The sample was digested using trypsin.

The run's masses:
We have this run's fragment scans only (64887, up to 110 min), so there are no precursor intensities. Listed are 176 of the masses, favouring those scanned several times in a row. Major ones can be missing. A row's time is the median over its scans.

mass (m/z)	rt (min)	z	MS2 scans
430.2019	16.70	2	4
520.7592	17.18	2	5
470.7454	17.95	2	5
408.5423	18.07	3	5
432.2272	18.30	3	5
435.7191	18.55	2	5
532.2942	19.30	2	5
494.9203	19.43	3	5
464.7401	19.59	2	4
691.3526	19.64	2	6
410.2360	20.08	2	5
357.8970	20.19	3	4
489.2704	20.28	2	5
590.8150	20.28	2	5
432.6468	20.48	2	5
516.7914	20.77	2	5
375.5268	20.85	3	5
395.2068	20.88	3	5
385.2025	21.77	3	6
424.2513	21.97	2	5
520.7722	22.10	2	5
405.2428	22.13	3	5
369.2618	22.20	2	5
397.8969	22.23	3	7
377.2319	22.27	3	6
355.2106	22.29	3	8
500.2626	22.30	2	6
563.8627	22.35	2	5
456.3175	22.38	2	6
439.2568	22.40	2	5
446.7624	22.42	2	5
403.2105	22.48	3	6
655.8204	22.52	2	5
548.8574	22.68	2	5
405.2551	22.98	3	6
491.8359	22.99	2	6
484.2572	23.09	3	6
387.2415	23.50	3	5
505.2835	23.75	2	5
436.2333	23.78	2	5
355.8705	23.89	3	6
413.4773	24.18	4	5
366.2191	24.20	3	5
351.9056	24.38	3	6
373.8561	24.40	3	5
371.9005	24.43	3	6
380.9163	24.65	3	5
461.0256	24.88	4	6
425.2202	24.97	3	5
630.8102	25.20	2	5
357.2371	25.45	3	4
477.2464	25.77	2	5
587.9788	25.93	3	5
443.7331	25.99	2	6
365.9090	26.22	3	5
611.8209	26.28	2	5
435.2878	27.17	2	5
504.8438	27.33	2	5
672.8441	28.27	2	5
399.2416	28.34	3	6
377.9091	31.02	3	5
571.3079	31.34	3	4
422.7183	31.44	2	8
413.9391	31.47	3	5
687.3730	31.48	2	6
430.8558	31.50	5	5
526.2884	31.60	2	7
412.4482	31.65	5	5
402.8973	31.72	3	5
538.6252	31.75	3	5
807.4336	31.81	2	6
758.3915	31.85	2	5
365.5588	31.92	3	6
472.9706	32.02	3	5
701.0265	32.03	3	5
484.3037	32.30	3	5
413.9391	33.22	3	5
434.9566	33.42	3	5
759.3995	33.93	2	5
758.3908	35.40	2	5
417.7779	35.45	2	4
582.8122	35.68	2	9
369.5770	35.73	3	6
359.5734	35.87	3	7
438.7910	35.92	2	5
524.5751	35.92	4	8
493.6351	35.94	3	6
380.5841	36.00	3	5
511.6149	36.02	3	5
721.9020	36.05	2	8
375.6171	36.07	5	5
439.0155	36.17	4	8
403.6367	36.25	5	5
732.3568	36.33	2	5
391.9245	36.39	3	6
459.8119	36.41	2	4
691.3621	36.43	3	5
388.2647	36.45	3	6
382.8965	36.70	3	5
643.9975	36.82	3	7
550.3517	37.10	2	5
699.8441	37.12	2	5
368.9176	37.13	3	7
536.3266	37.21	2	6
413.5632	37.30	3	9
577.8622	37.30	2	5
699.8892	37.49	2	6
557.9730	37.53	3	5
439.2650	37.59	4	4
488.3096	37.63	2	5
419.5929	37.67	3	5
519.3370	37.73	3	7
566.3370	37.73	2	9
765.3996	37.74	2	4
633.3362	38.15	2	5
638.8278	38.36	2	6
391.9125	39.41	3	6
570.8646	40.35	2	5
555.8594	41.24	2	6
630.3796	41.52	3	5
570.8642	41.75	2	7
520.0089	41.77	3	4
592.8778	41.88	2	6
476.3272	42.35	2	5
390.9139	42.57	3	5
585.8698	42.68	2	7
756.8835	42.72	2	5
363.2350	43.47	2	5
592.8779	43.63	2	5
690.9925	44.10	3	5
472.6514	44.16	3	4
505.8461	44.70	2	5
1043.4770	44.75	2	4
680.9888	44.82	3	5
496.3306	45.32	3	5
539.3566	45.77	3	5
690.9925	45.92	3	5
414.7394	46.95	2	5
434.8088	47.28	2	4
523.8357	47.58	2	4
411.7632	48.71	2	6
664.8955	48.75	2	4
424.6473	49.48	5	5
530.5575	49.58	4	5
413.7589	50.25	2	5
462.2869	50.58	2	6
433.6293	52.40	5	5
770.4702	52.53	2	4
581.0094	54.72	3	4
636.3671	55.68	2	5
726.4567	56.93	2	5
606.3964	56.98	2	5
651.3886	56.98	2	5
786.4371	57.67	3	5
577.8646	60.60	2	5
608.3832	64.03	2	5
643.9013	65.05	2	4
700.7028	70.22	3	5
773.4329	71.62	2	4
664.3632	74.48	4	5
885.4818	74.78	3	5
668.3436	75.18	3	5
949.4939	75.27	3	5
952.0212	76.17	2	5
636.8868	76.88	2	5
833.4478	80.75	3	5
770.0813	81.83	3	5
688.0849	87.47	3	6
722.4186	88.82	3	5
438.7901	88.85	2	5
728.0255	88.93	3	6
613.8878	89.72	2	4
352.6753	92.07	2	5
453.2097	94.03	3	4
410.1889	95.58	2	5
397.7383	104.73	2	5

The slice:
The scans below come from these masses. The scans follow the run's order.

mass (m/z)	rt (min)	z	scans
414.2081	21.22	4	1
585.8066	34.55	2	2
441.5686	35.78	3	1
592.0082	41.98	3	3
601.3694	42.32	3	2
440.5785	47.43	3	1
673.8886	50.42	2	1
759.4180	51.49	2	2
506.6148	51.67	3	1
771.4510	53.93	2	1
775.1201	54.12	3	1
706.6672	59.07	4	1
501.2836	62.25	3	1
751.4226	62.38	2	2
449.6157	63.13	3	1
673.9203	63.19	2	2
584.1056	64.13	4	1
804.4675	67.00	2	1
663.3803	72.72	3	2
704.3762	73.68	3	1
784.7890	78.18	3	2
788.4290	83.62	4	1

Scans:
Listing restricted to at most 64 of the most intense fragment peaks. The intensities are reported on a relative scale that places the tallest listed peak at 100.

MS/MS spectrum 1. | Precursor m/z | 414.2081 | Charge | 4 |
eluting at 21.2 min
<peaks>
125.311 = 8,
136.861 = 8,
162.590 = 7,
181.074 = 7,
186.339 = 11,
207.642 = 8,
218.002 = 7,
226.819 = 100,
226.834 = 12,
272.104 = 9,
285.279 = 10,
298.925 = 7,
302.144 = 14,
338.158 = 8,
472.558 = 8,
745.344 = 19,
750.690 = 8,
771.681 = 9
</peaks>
Peptide: not identified

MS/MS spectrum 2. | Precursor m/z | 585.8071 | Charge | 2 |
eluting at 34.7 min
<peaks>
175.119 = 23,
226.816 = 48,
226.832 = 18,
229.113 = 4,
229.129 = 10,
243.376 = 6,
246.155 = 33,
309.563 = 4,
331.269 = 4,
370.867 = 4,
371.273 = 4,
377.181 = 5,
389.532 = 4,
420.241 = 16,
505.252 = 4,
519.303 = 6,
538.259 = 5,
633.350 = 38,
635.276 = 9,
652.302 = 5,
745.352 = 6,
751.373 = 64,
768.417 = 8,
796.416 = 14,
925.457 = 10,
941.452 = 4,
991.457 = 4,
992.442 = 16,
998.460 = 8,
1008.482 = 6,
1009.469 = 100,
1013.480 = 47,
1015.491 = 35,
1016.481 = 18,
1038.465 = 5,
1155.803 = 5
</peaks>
Peptide: [TMTpro]-DVNYEAR - very high, 99%
Matched peaks: y1 +R 175.119 | y2 +A 246.155 | y4 +YE 538.259 | y5 +N 652.302 | y6 +V 751.373 | b1 +[TMTpro]-D 420.241 | b2 +V 519.303 | b3 +N 633.350 | b4 +Y 796.416 | b5 +E 925.457 | y2-NH3 229.129 | y5-NH3 635.276 | a4 768.417 | internal VNY 377.181

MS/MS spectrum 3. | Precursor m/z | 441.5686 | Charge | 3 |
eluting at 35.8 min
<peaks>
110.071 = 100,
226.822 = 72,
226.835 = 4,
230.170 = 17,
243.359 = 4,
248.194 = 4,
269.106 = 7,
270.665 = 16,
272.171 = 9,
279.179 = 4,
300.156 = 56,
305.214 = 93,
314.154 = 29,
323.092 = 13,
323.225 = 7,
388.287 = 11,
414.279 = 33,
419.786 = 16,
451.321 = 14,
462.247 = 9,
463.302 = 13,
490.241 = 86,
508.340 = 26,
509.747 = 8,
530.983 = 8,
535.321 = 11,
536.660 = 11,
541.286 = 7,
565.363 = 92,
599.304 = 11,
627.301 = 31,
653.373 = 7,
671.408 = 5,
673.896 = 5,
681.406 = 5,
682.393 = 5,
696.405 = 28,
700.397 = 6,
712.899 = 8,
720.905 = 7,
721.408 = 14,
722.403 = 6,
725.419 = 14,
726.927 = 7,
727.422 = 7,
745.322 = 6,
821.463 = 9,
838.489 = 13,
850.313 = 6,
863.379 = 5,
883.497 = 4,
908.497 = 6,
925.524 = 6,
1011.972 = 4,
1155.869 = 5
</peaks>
Peptide: none found

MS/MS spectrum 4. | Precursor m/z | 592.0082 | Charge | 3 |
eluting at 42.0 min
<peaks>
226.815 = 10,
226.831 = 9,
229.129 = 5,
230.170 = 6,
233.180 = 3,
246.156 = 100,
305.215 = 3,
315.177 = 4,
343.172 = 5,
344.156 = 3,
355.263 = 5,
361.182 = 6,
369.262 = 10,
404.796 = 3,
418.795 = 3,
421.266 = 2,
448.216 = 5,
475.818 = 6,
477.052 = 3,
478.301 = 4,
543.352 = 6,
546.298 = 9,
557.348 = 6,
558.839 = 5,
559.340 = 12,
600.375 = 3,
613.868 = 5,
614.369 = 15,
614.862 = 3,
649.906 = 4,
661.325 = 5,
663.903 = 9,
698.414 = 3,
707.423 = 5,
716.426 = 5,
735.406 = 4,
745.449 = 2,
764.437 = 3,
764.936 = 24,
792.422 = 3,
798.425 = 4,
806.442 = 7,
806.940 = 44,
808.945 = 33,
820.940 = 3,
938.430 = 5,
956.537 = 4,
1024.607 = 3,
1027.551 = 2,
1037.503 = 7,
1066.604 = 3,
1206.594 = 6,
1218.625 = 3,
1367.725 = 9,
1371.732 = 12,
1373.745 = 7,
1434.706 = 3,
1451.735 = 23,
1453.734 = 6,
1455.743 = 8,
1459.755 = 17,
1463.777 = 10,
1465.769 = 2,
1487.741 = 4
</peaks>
Peptide: [TMTpro]-K[TMTpro]VNYNVSN[Deamidated]AR - very high, 99%
Matched peaks: y2 +AR 246.156 | y3 +N[Deamidated] 361.182 | y4 +S 448.216 | y6 +NV 661.325 | y8 +NY 938.430 | y9 +V 1037.503 | b1++ +[TMTpro]-K[TMTpro] 369.262 | b2++ +V 418.795 | b3++ +N 475.818 | b4++ +Y 557.348 | b5++ +N 614.369 | b6++ +V 663.903 | b7++ +S 707.423 | b8++ +N[Deamidated] 764.936 | y2-NH3 229.129 | y3-H2O 343.172 | y3-NH3 344.156 | b7-H2O++ 698.414 | whole tag 305.215

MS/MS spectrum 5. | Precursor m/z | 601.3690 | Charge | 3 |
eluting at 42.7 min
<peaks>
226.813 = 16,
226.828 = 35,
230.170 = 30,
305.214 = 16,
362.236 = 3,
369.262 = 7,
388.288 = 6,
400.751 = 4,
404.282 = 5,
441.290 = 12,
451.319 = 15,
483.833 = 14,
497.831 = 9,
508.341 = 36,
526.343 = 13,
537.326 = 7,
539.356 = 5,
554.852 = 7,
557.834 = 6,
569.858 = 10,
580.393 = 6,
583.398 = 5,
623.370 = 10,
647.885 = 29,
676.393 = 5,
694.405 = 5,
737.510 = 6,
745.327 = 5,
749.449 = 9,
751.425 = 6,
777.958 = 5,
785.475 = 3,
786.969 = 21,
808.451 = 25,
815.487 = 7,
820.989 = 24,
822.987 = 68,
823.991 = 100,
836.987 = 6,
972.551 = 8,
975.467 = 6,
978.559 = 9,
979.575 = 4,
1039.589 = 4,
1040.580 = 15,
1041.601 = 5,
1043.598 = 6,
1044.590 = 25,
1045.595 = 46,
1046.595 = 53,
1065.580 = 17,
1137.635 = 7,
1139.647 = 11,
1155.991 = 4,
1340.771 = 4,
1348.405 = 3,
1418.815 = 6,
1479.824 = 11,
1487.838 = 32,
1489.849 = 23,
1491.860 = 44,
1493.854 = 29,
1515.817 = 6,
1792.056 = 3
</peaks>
Peptide: [TMTpro]-K[TMTpro]SGIGGADGK[TMTpro] - very high, 99%
Matched peaks: y1 +K[TMTpro] 451.319 | y2 +G 508.341 | y3 +D 623.370 | y4 +A 694.405 | y5 +G 751.425 | y6 +G 808.451 | y8 +GI 978.559 | y9 +S 1065.580 | b1 +[TMTpro]-K[TMTpro] 737.510 | b1++ 369.262 | b3++ +SG 441.290 | b4++ +I 497.831 | b5++ +G 526.343 | b6++ +G 554.852 | b8++ +AD 647.885 | b9++ +G 676.393 | whole tag 305.214

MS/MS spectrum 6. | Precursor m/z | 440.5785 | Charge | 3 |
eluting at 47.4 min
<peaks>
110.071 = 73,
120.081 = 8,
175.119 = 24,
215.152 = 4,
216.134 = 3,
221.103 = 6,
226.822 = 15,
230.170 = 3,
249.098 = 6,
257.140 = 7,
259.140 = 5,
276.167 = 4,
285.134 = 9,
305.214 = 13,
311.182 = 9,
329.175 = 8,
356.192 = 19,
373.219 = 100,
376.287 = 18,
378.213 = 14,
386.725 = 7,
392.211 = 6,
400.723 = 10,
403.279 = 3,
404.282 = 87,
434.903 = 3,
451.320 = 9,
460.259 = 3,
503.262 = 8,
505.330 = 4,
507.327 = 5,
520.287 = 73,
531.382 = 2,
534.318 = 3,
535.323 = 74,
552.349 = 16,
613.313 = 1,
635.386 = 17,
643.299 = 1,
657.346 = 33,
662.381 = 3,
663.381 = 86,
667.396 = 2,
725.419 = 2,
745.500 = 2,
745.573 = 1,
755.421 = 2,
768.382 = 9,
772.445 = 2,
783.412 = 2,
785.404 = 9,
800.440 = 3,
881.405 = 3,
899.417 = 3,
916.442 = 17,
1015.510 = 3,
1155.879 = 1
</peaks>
Peptide: [TMTpro]-VMQHFPTR - very high, 99%
Matched peaks: y1 +R 175.119 | y2 +T 276.167 | y3 +P 373.219 | y4 +F 520.287 | y5 +H 657.346 | y5++ 329.175 | y6 +Q 785.404 | y7 +M 916.442 | b1 +[TMTpro]-V 404.282 | b2 +M 535.323 | b3 +Q 663.381 | b4 +H 800.440 | b4++ 400.723 | y2-NH3 259.140 | y3-NH3 356.192 | y4-NH3 503.262 | y6-NH3 768.382 | y7-NH3 899.417 | b4-NH3 783.412 | b4-NH3++ 392.211 | a1 376.287 | a2 507.327 | a3 635.386 | a4 772.445 | precursor-NH3+++ 434.903 | internal HF-CO 257.140 | internal HF 285.134 | imm. H 110.071 | imm. F 120.081 | whole tag 305.214

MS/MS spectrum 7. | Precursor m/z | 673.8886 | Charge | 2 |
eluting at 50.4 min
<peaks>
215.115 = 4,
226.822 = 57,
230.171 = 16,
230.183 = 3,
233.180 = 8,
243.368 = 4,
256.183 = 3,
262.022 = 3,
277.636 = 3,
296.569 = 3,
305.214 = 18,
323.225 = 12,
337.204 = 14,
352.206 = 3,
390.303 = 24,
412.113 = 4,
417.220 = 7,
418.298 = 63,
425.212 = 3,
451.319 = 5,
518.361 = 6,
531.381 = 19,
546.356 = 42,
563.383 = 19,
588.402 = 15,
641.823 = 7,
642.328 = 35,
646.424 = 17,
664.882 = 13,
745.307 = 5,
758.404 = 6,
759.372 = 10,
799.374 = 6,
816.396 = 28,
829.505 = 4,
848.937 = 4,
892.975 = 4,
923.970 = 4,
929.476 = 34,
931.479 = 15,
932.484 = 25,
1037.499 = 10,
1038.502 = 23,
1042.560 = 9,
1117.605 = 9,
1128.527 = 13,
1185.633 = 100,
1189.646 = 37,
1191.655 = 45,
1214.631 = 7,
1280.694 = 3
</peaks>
Peptide: [TMTpro]-LLGPGSTGQGR - very high, 99%
Matched peaks: y4 417.220 | y8 759.372 | y9 +G 816.396 | y10 +L 929.476 | b1 +[TMTpro]-L 418.298 | b2 +L 531.381 | b3 +G 588.402 | b6 +PGS 829.505 | y2-NH3 215.115 | y9-NH3 799.374 | a1 390.303 | precursor-H2O++ 664.882 | whole tag 305.214

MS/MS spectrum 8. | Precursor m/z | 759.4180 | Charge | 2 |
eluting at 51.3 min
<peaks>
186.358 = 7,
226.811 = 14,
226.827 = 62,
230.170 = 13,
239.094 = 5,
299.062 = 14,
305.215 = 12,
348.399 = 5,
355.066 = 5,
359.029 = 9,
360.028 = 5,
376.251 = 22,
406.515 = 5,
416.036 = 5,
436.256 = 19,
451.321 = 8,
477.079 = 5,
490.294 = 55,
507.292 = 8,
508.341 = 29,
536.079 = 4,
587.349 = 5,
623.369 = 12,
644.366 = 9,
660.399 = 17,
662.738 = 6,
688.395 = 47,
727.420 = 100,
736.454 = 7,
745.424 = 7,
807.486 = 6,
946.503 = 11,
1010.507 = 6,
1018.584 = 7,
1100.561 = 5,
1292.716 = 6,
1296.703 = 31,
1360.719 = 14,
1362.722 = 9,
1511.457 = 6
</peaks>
Peptide: [TMTpro]-MAGM[Oxidation]AIDGK[TMTpro] - very high, 99%
Matched peaks: y1 +K[TMTpro] 451.321 | y2 +G 508.341 | y3 +D 623.369 | y4 +I 736.454 | y5 +A 807.486 | b1 +[TMTpro]-M 436.256 | b2 +A 507.292 | b7 1010.507 | y8-CH4SO 1018.584 | b7-CH4SO 946.503 | precursor-CH4SO++ 727.420 | whole tag 305.215

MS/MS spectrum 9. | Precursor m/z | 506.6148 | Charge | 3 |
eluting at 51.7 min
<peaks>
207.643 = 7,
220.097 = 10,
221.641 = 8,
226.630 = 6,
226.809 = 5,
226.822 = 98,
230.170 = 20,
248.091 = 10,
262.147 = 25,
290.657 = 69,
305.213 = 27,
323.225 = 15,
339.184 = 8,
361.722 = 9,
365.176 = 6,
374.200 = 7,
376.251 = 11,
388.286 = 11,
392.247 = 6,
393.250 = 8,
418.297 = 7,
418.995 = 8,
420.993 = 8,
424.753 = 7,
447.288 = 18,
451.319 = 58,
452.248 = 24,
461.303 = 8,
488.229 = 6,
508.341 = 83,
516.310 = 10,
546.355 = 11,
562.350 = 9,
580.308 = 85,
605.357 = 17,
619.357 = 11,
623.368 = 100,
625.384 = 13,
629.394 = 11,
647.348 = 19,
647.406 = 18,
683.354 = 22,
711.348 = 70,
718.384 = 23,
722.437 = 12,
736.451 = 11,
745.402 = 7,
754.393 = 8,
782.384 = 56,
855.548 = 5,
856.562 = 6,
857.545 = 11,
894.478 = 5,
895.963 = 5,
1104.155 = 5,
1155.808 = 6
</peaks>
The same neutral mass as scan 8, at another charge and at about the same time. A modification may sit on another residue here, which would move the fragments between the two sites. The peaks in common include that scan's y1, y2, y3 and y4.
Peptide: [TMTpro]-M[Oxidation]AGMAIDGK[TMTpro] - very high, 99%
Matched peaks: y1 +K[TMTpro] 451.319 | y2 +G 508.341 | y3 +D 623.368 | y4 +I 736.451 | b1 +[TMTpro]-M[Oxidation] 452.248 | b3 +AG 580.308 | b4 +M 711.348 | b5 +A 782.384 | y3-H2O 605.357 | b3-CH4SO 516.310 | b4-CH4SO 647.348 | b5-CH4SO 718.384 | a4 683.354 | a5 754.393 | whole tag 305.213

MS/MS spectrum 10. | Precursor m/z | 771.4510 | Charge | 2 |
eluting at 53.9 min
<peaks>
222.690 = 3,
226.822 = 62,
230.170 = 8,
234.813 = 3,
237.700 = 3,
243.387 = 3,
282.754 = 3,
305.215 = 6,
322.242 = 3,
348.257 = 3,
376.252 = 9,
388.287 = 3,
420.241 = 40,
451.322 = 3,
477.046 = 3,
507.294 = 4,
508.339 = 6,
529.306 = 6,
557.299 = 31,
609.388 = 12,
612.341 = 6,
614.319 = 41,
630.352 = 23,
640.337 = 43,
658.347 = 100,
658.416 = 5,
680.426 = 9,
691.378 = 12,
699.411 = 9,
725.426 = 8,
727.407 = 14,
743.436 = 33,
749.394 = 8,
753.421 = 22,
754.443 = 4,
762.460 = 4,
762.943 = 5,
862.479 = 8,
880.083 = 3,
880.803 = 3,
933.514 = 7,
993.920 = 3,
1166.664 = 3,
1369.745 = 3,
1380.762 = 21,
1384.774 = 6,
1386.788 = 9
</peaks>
Peptide: [TMTpro]-AMQNLATGK[TMTpro] - high, 90%
Matched peaks: y1 +K[TMTpro] 451.322 | y2 +G 508.339 | y3 +T 609.388 | y4 +A 680.426 | y8 1166.664 | b1 +[TMTpro]-A 376.252 | b2 +M 507.294 | b4 +QN 749.394 | b5 +L 862.479 | b6 +A 933.514 | a1 348.257 | precursor-NH3++ 762.943 | whole tag 305.215

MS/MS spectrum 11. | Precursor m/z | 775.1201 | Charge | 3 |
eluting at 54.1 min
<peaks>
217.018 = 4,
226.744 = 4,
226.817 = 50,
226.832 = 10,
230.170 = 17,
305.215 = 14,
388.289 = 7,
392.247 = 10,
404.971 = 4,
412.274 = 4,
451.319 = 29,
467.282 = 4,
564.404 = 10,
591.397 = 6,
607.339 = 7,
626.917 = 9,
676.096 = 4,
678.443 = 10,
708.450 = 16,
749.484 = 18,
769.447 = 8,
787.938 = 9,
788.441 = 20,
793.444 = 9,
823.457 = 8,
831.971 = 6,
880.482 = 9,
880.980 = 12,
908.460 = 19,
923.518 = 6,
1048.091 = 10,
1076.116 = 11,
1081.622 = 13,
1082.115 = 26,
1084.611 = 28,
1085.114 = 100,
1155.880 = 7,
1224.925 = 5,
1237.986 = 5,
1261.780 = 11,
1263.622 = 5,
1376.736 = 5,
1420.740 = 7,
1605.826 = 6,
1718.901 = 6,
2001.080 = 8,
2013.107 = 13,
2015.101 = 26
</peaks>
Peptide: [TMTpro]-SGTGSVDYAK[TMTpro]ANIK[TMTpro] - very high, 99%
Matched peaks: y1 +K[TMTpro] 451.319 | y2 +I 564.404 | y3 +N 678.443 | y4 +A 749.484 | y5++ +K[TMTpro] 591.397 | y6++ +A 626.917 | y7++ +Y 708.450 | b1 +[TMTpro]-S 392.247 | b4 +GTG 607.339 | b6 +SV 793.444 | b7 +D 908.460 | b10++ +YAK[TMTpro] 787.938 | b11++ +A 823.457 | b12++ +N 880.482 | precursor-NH3+++ 769.447 | whole tag 305.215 | b12++ isotope 880.980

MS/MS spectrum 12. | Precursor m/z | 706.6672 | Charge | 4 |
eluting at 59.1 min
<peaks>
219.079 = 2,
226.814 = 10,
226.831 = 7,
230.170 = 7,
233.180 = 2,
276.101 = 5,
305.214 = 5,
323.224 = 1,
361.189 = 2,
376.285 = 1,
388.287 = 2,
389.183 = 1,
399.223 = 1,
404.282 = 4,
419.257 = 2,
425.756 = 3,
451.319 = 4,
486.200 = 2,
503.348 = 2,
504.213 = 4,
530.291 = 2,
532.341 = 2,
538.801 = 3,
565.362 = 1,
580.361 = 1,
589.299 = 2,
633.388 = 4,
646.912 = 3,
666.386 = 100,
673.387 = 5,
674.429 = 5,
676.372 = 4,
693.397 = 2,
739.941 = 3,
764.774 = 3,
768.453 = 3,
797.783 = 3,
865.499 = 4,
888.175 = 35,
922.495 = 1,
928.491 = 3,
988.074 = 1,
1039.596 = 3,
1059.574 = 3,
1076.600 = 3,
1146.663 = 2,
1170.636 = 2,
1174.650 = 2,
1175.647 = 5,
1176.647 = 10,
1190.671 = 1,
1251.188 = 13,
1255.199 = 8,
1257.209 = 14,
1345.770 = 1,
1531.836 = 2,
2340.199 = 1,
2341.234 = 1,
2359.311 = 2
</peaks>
Peptide: [TMTpro]-GGITLGGK[TMTpro]GEGVIPERENK[TMTpro] - very high, 99%
Matched peaks: y1 +K[TMTpro] 451.319 | y2 +N 565.362 | y4++ +RE 425.756 | y6 +PE 1076.600 | y6++ 538.801 | y9 +GVI 1345.770 | y9++ 673.387 | y11 +GE 1531.836 | y14++ +GGK[TMTpro] 1039.596 | y14+++ 693.397 | y16++ +TL 1146.663 | y16+++ 764.774 | b2 +[TMTpro]-GG 419.257 | b3 +I 532.341 | b4 +T 633.388 | b8++ 646.912 | b10++ +GE 739.941 | b11++ +G 768.453 | y6-NH3 1059.574 | y6-NH3++ 530.291 | whole tag 305.214

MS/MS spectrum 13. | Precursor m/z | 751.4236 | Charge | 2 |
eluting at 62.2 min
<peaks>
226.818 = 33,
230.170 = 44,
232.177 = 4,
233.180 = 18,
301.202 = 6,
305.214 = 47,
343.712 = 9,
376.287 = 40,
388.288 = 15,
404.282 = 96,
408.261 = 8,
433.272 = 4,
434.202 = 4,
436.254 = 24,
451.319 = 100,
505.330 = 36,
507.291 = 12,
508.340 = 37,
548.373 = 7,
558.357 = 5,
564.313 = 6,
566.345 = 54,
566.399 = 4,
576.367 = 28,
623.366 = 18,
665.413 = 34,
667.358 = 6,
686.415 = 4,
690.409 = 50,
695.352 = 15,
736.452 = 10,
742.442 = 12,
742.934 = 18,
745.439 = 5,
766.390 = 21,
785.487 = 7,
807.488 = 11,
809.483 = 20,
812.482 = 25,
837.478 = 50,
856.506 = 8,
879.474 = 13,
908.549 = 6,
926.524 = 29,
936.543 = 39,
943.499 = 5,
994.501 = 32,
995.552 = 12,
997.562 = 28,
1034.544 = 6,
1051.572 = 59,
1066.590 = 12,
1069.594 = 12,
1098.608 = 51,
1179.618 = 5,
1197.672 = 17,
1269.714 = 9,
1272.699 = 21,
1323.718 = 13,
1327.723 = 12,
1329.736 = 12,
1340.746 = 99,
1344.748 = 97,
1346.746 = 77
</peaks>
Relative to scan 8, this peptide measures about 15.99 Da lighter. Recurring here: scan 8's b1, b2, y1, y2, y3, y4 and y5. Moved by the same mass: that scan's b7 to 994.501.
Peptide: [TMTpro]-MAGMAIDGK[TMTpro] - very high, 99%
Matched peaks: y1 +K[TMTpro] 451.319 | y2 +G 508.340 | y3 +D 623.366 | y4 +I 736.452 | y5 +A 807.488 | y7 +GM 995.552 | y8 +A 1066.590 | b1 +[TMTpro]-M 436.254 | b2 +A 507.291 | b3 +G 564.313 | b4 +M 695.352 | b5 +A 766.390 | b6 +I 879.474 | b7 +D 994.501 | a1 408.261 | a4 667.358 | whole tag 305.214
Apparently also in the isolation window: [TMTpro]-VTANFVDK[TMTpro] [z=2] - b2 505.330 | y2 566.345 | b3 576.367 | y3 665.413 | b4 690.409 | y4 812.482 | b5 837.478 | y5 926.524 | b6 936.543 | y6 997.562 | b7 1051.572 | y7 1098.608

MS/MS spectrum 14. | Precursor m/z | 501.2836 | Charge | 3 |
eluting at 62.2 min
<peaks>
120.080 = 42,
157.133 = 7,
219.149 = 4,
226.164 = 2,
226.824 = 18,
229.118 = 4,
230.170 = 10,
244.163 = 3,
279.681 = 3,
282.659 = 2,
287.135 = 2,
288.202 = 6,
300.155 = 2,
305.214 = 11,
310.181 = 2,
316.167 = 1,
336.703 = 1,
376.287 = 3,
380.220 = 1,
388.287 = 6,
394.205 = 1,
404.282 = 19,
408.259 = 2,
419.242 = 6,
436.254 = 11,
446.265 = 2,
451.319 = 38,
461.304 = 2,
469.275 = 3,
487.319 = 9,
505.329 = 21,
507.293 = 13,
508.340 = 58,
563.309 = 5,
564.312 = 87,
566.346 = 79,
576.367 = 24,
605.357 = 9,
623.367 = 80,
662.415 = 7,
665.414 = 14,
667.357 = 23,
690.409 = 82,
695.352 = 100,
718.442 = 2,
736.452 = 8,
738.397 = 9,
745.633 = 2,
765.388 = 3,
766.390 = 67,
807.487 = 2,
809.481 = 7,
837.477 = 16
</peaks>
Same neutral mass as scan 13, at another charge and at about the same time. Recurring here: scan 13's b3, b4, b5, y1, y2, y3, y4 and y5.
Peptide: [TMTpro]-MAGMAIDGK[TMTpro] - very high, 99%
Matched peaks: y1 +K[TMTpro] 451.319 | y1++ 226.164 | y2 +G 508.340 | y3 +D 623.367 | y4 +I 736.452 | y5 +A 807.487 | b1 +[TMTpro]-M 436.254 | b2 +A 507.293 | b3 +G 564.312 | b4 +M 695.352 | b5 +A 766.390 | y3-H2O 605.357 | y4-H2O 718.442 | a1 408.259 | a4 667.357 | a5 738.397 | internal ID 229.118 | internal AID 300.155 | internal MAI 316.167 | whole tag 305.214
Apparently also in the isolation window: [TMTpro]-VTANFVDK[TMTpro] [z=3] - b2 505.329 | y2 566.346 | b3 576.367 | y3 665.414 | b4 690.409 | b5 837.477

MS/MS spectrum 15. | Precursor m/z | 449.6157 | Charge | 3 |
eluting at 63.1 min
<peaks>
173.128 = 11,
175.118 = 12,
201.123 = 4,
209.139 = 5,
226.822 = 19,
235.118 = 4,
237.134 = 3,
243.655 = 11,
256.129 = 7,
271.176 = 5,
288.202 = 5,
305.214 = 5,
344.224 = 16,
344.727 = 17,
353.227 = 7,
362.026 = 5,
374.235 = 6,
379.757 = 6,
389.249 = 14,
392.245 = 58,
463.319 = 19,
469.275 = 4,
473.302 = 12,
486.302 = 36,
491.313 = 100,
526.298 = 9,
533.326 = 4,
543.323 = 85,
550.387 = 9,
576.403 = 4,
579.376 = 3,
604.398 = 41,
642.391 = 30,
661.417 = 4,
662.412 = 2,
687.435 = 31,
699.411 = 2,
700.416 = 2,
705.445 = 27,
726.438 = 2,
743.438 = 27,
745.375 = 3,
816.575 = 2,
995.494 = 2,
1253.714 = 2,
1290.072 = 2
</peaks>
Peptide: [TMTpro]-SVITVGPTLR - very high, 99%
Matched peaks: y1 +R 175.118 | y2 +L 288.202 | y3 +T 389.249 | y4 +P 486.302 | y4++ 243.655 | y5 +G 543.323 | y6 +V 642.391 | y7 +T 743.438 | b1 +[TMTpro]-S 392.245 | b2 +V 491.313 | b3 +I 604.398 | b4 +T 705.445 | y2-NH3 271.176 | y4-NH3 469.275 | y5-NH3 526.298 | b2-H2O 473.302 | b4-H2O 687.435 | a2 463.319 | a3 576.403 | internal TV-CO 173.128 | internal TV 201.123 | internal GPT 256.129 | whole tag 305.214

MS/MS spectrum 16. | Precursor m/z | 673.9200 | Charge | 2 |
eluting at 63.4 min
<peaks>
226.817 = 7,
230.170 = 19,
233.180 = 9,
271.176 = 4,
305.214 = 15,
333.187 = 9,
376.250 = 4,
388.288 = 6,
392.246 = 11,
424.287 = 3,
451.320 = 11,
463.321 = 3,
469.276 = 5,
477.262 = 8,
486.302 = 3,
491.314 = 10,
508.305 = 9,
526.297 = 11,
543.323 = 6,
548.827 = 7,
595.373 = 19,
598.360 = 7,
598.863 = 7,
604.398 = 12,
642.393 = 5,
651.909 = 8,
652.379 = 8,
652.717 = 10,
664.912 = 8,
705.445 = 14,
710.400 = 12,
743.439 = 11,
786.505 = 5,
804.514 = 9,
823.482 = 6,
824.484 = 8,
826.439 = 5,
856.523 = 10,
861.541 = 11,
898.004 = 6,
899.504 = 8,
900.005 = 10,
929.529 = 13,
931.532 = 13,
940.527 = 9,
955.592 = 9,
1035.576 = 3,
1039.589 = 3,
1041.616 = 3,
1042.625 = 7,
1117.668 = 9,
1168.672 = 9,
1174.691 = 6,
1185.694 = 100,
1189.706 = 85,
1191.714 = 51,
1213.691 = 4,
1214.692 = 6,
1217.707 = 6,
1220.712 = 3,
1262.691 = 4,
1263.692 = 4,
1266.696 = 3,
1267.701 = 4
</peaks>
The same neutral mass as scan 15, in a different charge state and at about the same time. Recurring here: scan 15's b1, b2, b3, b4, y4, y5, y6 and y7.
Peptide: [TMTpro]-SVITVGPTLR - very high, 99%
Matched peaks: y4 486.302 | y5 +G 543.323 | y6 +V 642.393 | y7 +T 743.439 | y8 +I 856.523 | y9 +V 955.592 | b1 +[TMTpro]-S 392.246 | b2 +V 491.314 | b3 +I 604.398 | b4 +T 705.445 | b5 +V 804.514 | b6 +G 861.541 | y2-NH3 271.176 | y4-NH3 469.276 | y5-NH3 526.297 | b5-H2O 786.505 | b8-H2O 1041.616 | a2 463.321 | precursor-H2O++ 664.912 | whole tag 305.214

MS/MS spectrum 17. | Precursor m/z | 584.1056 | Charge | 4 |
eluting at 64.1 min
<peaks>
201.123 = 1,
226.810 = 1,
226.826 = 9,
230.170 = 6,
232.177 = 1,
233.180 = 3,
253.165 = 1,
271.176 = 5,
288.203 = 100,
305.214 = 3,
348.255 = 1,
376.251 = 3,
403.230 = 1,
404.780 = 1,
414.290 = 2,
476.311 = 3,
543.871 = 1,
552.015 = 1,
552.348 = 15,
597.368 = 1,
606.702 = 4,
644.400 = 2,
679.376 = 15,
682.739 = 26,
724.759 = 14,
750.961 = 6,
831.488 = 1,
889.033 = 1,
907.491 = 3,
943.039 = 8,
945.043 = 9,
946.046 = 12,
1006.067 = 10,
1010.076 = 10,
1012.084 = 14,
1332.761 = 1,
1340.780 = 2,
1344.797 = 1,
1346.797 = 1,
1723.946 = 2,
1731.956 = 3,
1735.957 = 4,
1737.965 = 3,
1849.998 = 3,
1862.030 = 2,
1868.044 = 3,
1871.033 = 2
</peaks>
Peptide: [TMTpro]-AK[TMTpro]K[TMTpro]GELDYLDLR - low, 50%; [TMTpro]-AK[TMTpro]K[TMTpro]GELDYIDLR - low, 50%
I/L variants: identical fragment masses.
Matched peaks (best match): y2 +LR 288.203 | y3 +D 403.230 | y5 +YL 679.376 | y7 +LD 907.491 | b1 +[TMTpro]-A 376.251 | b2++ +K[TMTpro] 404.780 | b3+++ +K[TMTpro] 414.290 | b5+++ +GE 476.311 | b7+++ +LD 552.348 | b8+++ +Y 606.702 | b9+++ +L 644.400 | b10+++ +D 682.739 | y2-NH3 271.176 | a1 348.255 | whole tag 305.214

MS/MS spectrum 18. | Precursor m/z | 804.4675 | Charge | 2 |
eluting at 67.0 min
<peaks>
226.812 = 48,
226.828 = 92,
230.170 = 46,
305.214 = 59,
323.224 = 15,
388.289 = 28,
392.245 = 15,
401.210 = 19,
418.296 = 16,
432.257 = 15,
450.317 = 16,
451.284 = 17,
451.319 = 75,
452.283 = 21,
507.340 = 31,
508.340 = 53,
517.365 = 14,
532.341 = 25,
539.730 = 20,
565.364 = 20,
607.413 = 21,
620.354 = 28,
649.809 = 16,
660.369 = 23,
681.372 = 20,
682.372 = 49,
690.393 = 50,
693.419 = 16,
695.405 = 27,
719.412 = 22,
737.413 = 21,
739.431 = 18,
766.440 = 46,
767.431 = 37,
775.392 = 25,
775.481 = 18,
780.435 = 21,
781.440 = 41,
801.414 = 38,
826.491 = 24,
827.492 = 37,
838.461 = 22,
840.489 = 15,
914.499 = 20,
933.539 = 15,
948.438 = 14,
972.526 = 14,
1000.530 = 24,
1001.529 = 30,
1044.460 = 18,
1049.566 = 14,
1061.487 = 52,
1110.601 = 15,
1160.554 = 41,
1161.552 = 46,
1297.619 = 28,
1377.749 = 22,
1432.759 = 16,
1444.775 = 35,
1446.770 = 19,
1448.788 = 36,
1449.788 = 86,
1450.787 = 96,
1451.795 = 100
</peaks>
Peptide: [TMTpro]-FTEVGYVGK[TMTpro] - very high, 99%
Matched peaks: y1 +K[TMTpro] 451.319 | y2 +G 508.340 | y3 +V 607.413 | y5 +GY 827.492 | b1 +[TMTpro]-F 452.283 | b3 +TE 682.372 | b4 +V 781.440 | b5 +G 838.461 | b6 +Y 1001.529 | whole tag 305.214
Apparently also in the isolation window: [TMTpro]-M[Oxidation]TFTPVLHVNGDDVESAVR [z=3] - y4 432.257 | y6 660.369 | y7 775.392 | b4 801.414 | y10 1061.487 | y11 1160.554 | y12 1297.619

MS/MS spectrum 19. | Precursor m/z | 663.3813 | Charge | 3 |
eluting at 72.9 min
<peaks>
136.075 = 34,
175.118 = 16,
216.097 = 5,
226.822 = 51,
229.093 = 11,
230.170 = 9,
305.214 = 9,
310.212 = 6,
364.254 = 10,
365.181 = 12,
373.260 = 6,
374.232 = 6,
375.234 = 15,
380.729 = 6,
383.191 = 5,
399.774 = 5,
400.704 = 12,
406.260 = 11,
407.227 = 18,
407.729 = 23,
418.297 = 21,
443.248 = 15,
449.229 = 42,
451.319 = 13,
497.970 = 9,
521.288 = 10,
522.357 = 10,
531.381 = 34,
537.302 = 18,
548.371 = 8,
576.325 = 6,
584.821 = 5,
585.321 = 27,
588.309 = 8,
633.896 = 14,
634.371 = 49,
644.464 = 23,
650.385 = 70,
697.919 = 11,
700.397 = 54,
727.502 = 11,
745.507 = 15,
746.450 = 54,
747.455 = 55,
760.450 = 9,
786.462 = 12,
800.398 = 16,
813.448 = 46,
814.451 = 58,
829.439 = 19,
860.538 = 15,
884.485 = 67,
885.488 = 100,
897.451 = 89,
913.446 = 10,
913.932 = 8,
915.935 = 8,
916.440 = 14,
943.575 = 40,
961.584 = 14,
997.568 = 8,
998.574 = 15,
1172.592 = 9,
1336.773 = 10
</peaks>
Peptide: [TMTpro]-ILITAGGTQEPIDTVR - very high, 99%
Matched peaks: y1 +R 175.118 | y3 +TV 375.234 | y6 +PID 700.397 | y7 +E 829.439 | y11 1172.592 | b1 +[TMTpro]-I 418.297 | b2 +L 531.381 | b3 +I 644.464 | b4 +T 745.507 | b4-H2O 727.502 | whole tag 305.214

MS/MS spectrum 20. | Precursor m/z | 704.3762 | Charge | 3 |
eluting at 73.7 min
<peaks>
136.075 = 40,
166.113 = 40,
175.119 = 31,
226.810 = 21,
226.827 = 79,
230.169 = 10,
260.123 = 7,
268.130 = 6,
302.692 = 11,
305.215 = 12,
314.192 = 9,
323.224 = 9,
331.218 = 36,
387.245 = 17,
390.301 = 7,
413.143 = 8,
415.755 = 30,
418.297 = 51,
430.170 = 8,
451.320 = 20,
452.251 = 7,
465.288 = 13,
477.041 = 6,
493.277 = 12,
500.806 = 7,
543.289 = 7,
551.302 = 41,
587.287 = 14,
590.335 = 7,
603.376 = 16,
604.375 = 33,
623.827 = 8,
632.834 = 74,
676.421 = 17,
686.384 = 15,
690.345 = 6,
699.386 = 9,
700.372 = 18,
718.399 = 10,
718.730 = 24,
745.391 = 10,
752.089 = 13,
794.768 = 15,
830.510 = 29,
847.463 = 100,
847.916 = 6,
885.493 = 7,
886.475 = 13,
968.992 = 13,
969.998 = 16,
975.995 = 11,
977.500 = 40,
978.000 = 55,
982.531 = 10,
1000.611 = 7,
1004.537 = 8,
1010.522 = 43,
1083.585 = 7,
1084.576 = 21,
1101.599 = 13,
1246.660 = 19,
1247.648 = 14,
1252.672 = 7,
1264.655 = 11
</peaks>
Peptide: [TMTpro]-LWQDYPTSVLASDRR - very high, 99%
Matched peaks: y1 +R 175.119 | y2 +R 331.218 | y2++ 166.113 | y8++ 452.251 | y9 +T 1004.537 | y10 +P 1101.599 | y10++ 551.302 | y11 +Y 1264.655 | y11++ 632.834 | y12++ +D 690.345 | b1 +[TMTpro]-L 418.297 | b2 +W 604.375 | b4 +QD 847.463 | b5 +Y 1010.522 | b14++ 968.992 | y2-NH3 314.192 | y5-NH3 587.287 | y6-H2O 699.386 | y6-NH3 700.372 | y8-H2O 885.493 | y8-NH3 886.475 | y10-H2O 1083.585 | y10-NH3 1084.576 | y11-H2O 1246.660 | y11-H2O++ 623.827 | a1 390.301 | a5 982.531 | internal WQD 430.170 | imm. Y 136.075 | whole tag 305.215

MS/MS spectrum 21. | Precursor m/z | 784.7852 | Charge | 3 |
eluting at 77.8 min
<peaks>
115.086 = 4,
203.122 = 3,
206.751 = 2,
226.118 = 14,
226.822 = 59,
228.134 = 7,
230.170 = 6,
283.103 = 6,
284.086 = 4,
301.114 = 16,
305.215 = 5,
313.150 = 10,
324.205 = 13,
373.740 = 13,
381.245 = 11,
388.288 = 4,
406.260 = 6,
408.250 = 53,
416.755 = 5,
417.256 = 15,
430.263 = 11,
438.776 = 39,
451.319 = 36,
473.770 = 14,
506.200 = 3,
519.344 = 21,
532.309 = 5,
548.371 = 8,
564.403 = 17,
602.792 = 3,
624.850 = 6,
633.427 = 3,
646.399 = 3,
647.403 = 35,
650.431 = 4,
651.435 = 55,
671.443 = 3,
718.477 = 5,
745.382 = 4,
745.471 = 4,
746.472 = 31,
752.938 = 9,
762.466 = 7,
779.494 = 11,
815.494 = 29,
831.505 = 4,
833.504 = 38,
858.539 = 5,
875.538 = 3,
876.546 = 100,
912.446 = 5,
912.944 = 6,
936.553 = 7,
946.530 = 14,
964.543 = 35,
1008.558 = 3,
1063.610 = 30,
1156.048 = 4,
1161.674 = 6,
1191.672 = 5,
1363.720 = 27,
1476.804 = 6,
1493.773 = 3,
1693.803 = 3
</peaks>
Peptide: [TMTpro]-TIQVSMVQGDIPQSLK[TMTpro] - very high, 99%
Matched peaks: y1 +K[TMTpro] 451.319 | y2 +L 564.403 | y3 +S 651.435 | y4 +Q 779.494 | y5 +P 876.546 | y5++ 438.776 | y8 +GDI 1161.674 | b1 +[TMTpro]-T 406.260 | b2 +I 519.344 | b3 +Q 647.403 | b4 +V 746.472 | b5 +S 833.504 | b6 +M 964.543 | b7 +V 1063.610 | b8 +Q 1191.672 | b10 +GD 1363.720 | b11 +I 1476.804 | y3-H2O 633.427 | y4-NH3 762.466 | y4-H2O++ 381.245 | y5-H2O 858.539 | y5-NH3++ 430.263 | b5-H2O 815.494 | b6-H2O 946.530 | a4 718.477 | a6 936.553 | internal PQ 226.118 | internal QV 228.134 | internal QGD 301.114 | internal PQS 313.150 | whole tag 305.215

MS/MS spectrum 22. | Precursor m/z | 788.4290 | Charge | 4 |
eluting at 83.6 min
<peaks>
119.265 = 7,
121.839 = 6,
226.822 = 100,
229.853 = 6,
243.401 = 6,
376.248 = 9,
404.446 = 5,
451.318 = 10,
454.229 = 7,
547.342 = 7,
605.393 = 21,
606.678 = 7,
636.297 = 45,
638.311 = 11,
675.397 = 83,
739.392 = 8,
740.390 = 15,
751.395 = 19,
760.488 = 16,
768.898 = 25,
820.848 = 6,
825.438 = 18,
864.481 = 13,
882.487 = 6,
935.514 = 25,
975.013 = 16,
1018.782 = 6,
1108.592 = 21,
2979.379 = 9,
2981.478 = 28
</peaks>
Peptide: [TMTpro]-AM[Oxidation]DLLAPGIGEIIGGSQREDNLEK[TMTpro] - high, 90%
Matched peaks: y1 +K[TMTpro] 451.318 | y10++ 740.390 | y11++ +G 768.898 | y12++ +I 825.438 | y15++ +GEI 975.013 | y18++ +PGI 1108.592 | y18+++ 739.392 | b1 +[TMTpro]-A 376.248 | b3 +M[Oxidation]D 638.311 | b4 +L 751.395 | b5 +L 864.481 | b6 +A 935.514 | internal PGIGE 454.229

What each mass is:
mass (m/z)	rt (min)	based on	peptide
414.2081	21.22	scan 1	unknown
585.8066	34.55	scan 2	[TMTpro]-DVNYEAR
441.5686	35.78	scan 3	unknown
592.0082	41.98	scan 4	[TMTpro]-K[TMTpro]VNYNVSN[Deamidated]AR
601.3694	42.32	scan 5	[TMTpro]-K[TMTpro]SGIGGADGK[TMTpro]
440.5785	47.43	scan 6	[TMTpro]-VMQHFPTR
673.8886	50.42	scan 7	[TMTpro]-LLGPGSTGQGR
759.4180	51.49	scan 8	[TMTpro]-MAGM[Oxidation]AIDGK[TMTpro]
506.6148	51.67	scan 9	[TMTpro]-M[Oxidation]AGMAIDGK[TMTpro]
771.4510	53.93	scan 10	[TMTpro]-AMQNLATGK[TMTpro]
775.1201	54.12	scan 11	[TMTpro]-SGTGSVDYAK[TMTpro]ANIK[TMTpro]
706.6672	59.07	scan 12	[TMTpro]-GGITLGGK[TMTpro]GEGVIPERENK[TMTpro]
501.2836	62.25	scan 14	[TMTpro]-MAGMAIDGK[TMTpro]
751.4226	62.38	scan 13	[TMTpro]-MAGMAIDGK[TMTpro]
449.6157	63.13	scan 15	[TMTpro]-SVITVGPTLR
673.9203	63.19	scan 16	[TMTpro]-SVITVGPTLR
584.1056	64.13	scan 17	[TMTpro]-AK[TMTpro]K[TMTpro]GELDYLDLR (I or L uncertain)
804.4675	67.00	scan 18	[TMTpro]-FTEVGYVGK[TMTpro]
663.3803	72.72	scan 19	[TMTpro]-ILITAGGTQEPIDTVR
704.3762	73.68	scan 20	[TMTpro]-LWQDYPTSVLASDRR
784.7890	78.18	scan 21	[TMTpro]-TIQVSMVQGDIPQSLK[TMTpro]
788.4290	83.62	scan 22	[TMTpro]-AM[Oxidation]DLLAPGIGEIIGGSQREDNLEK[TMTpro]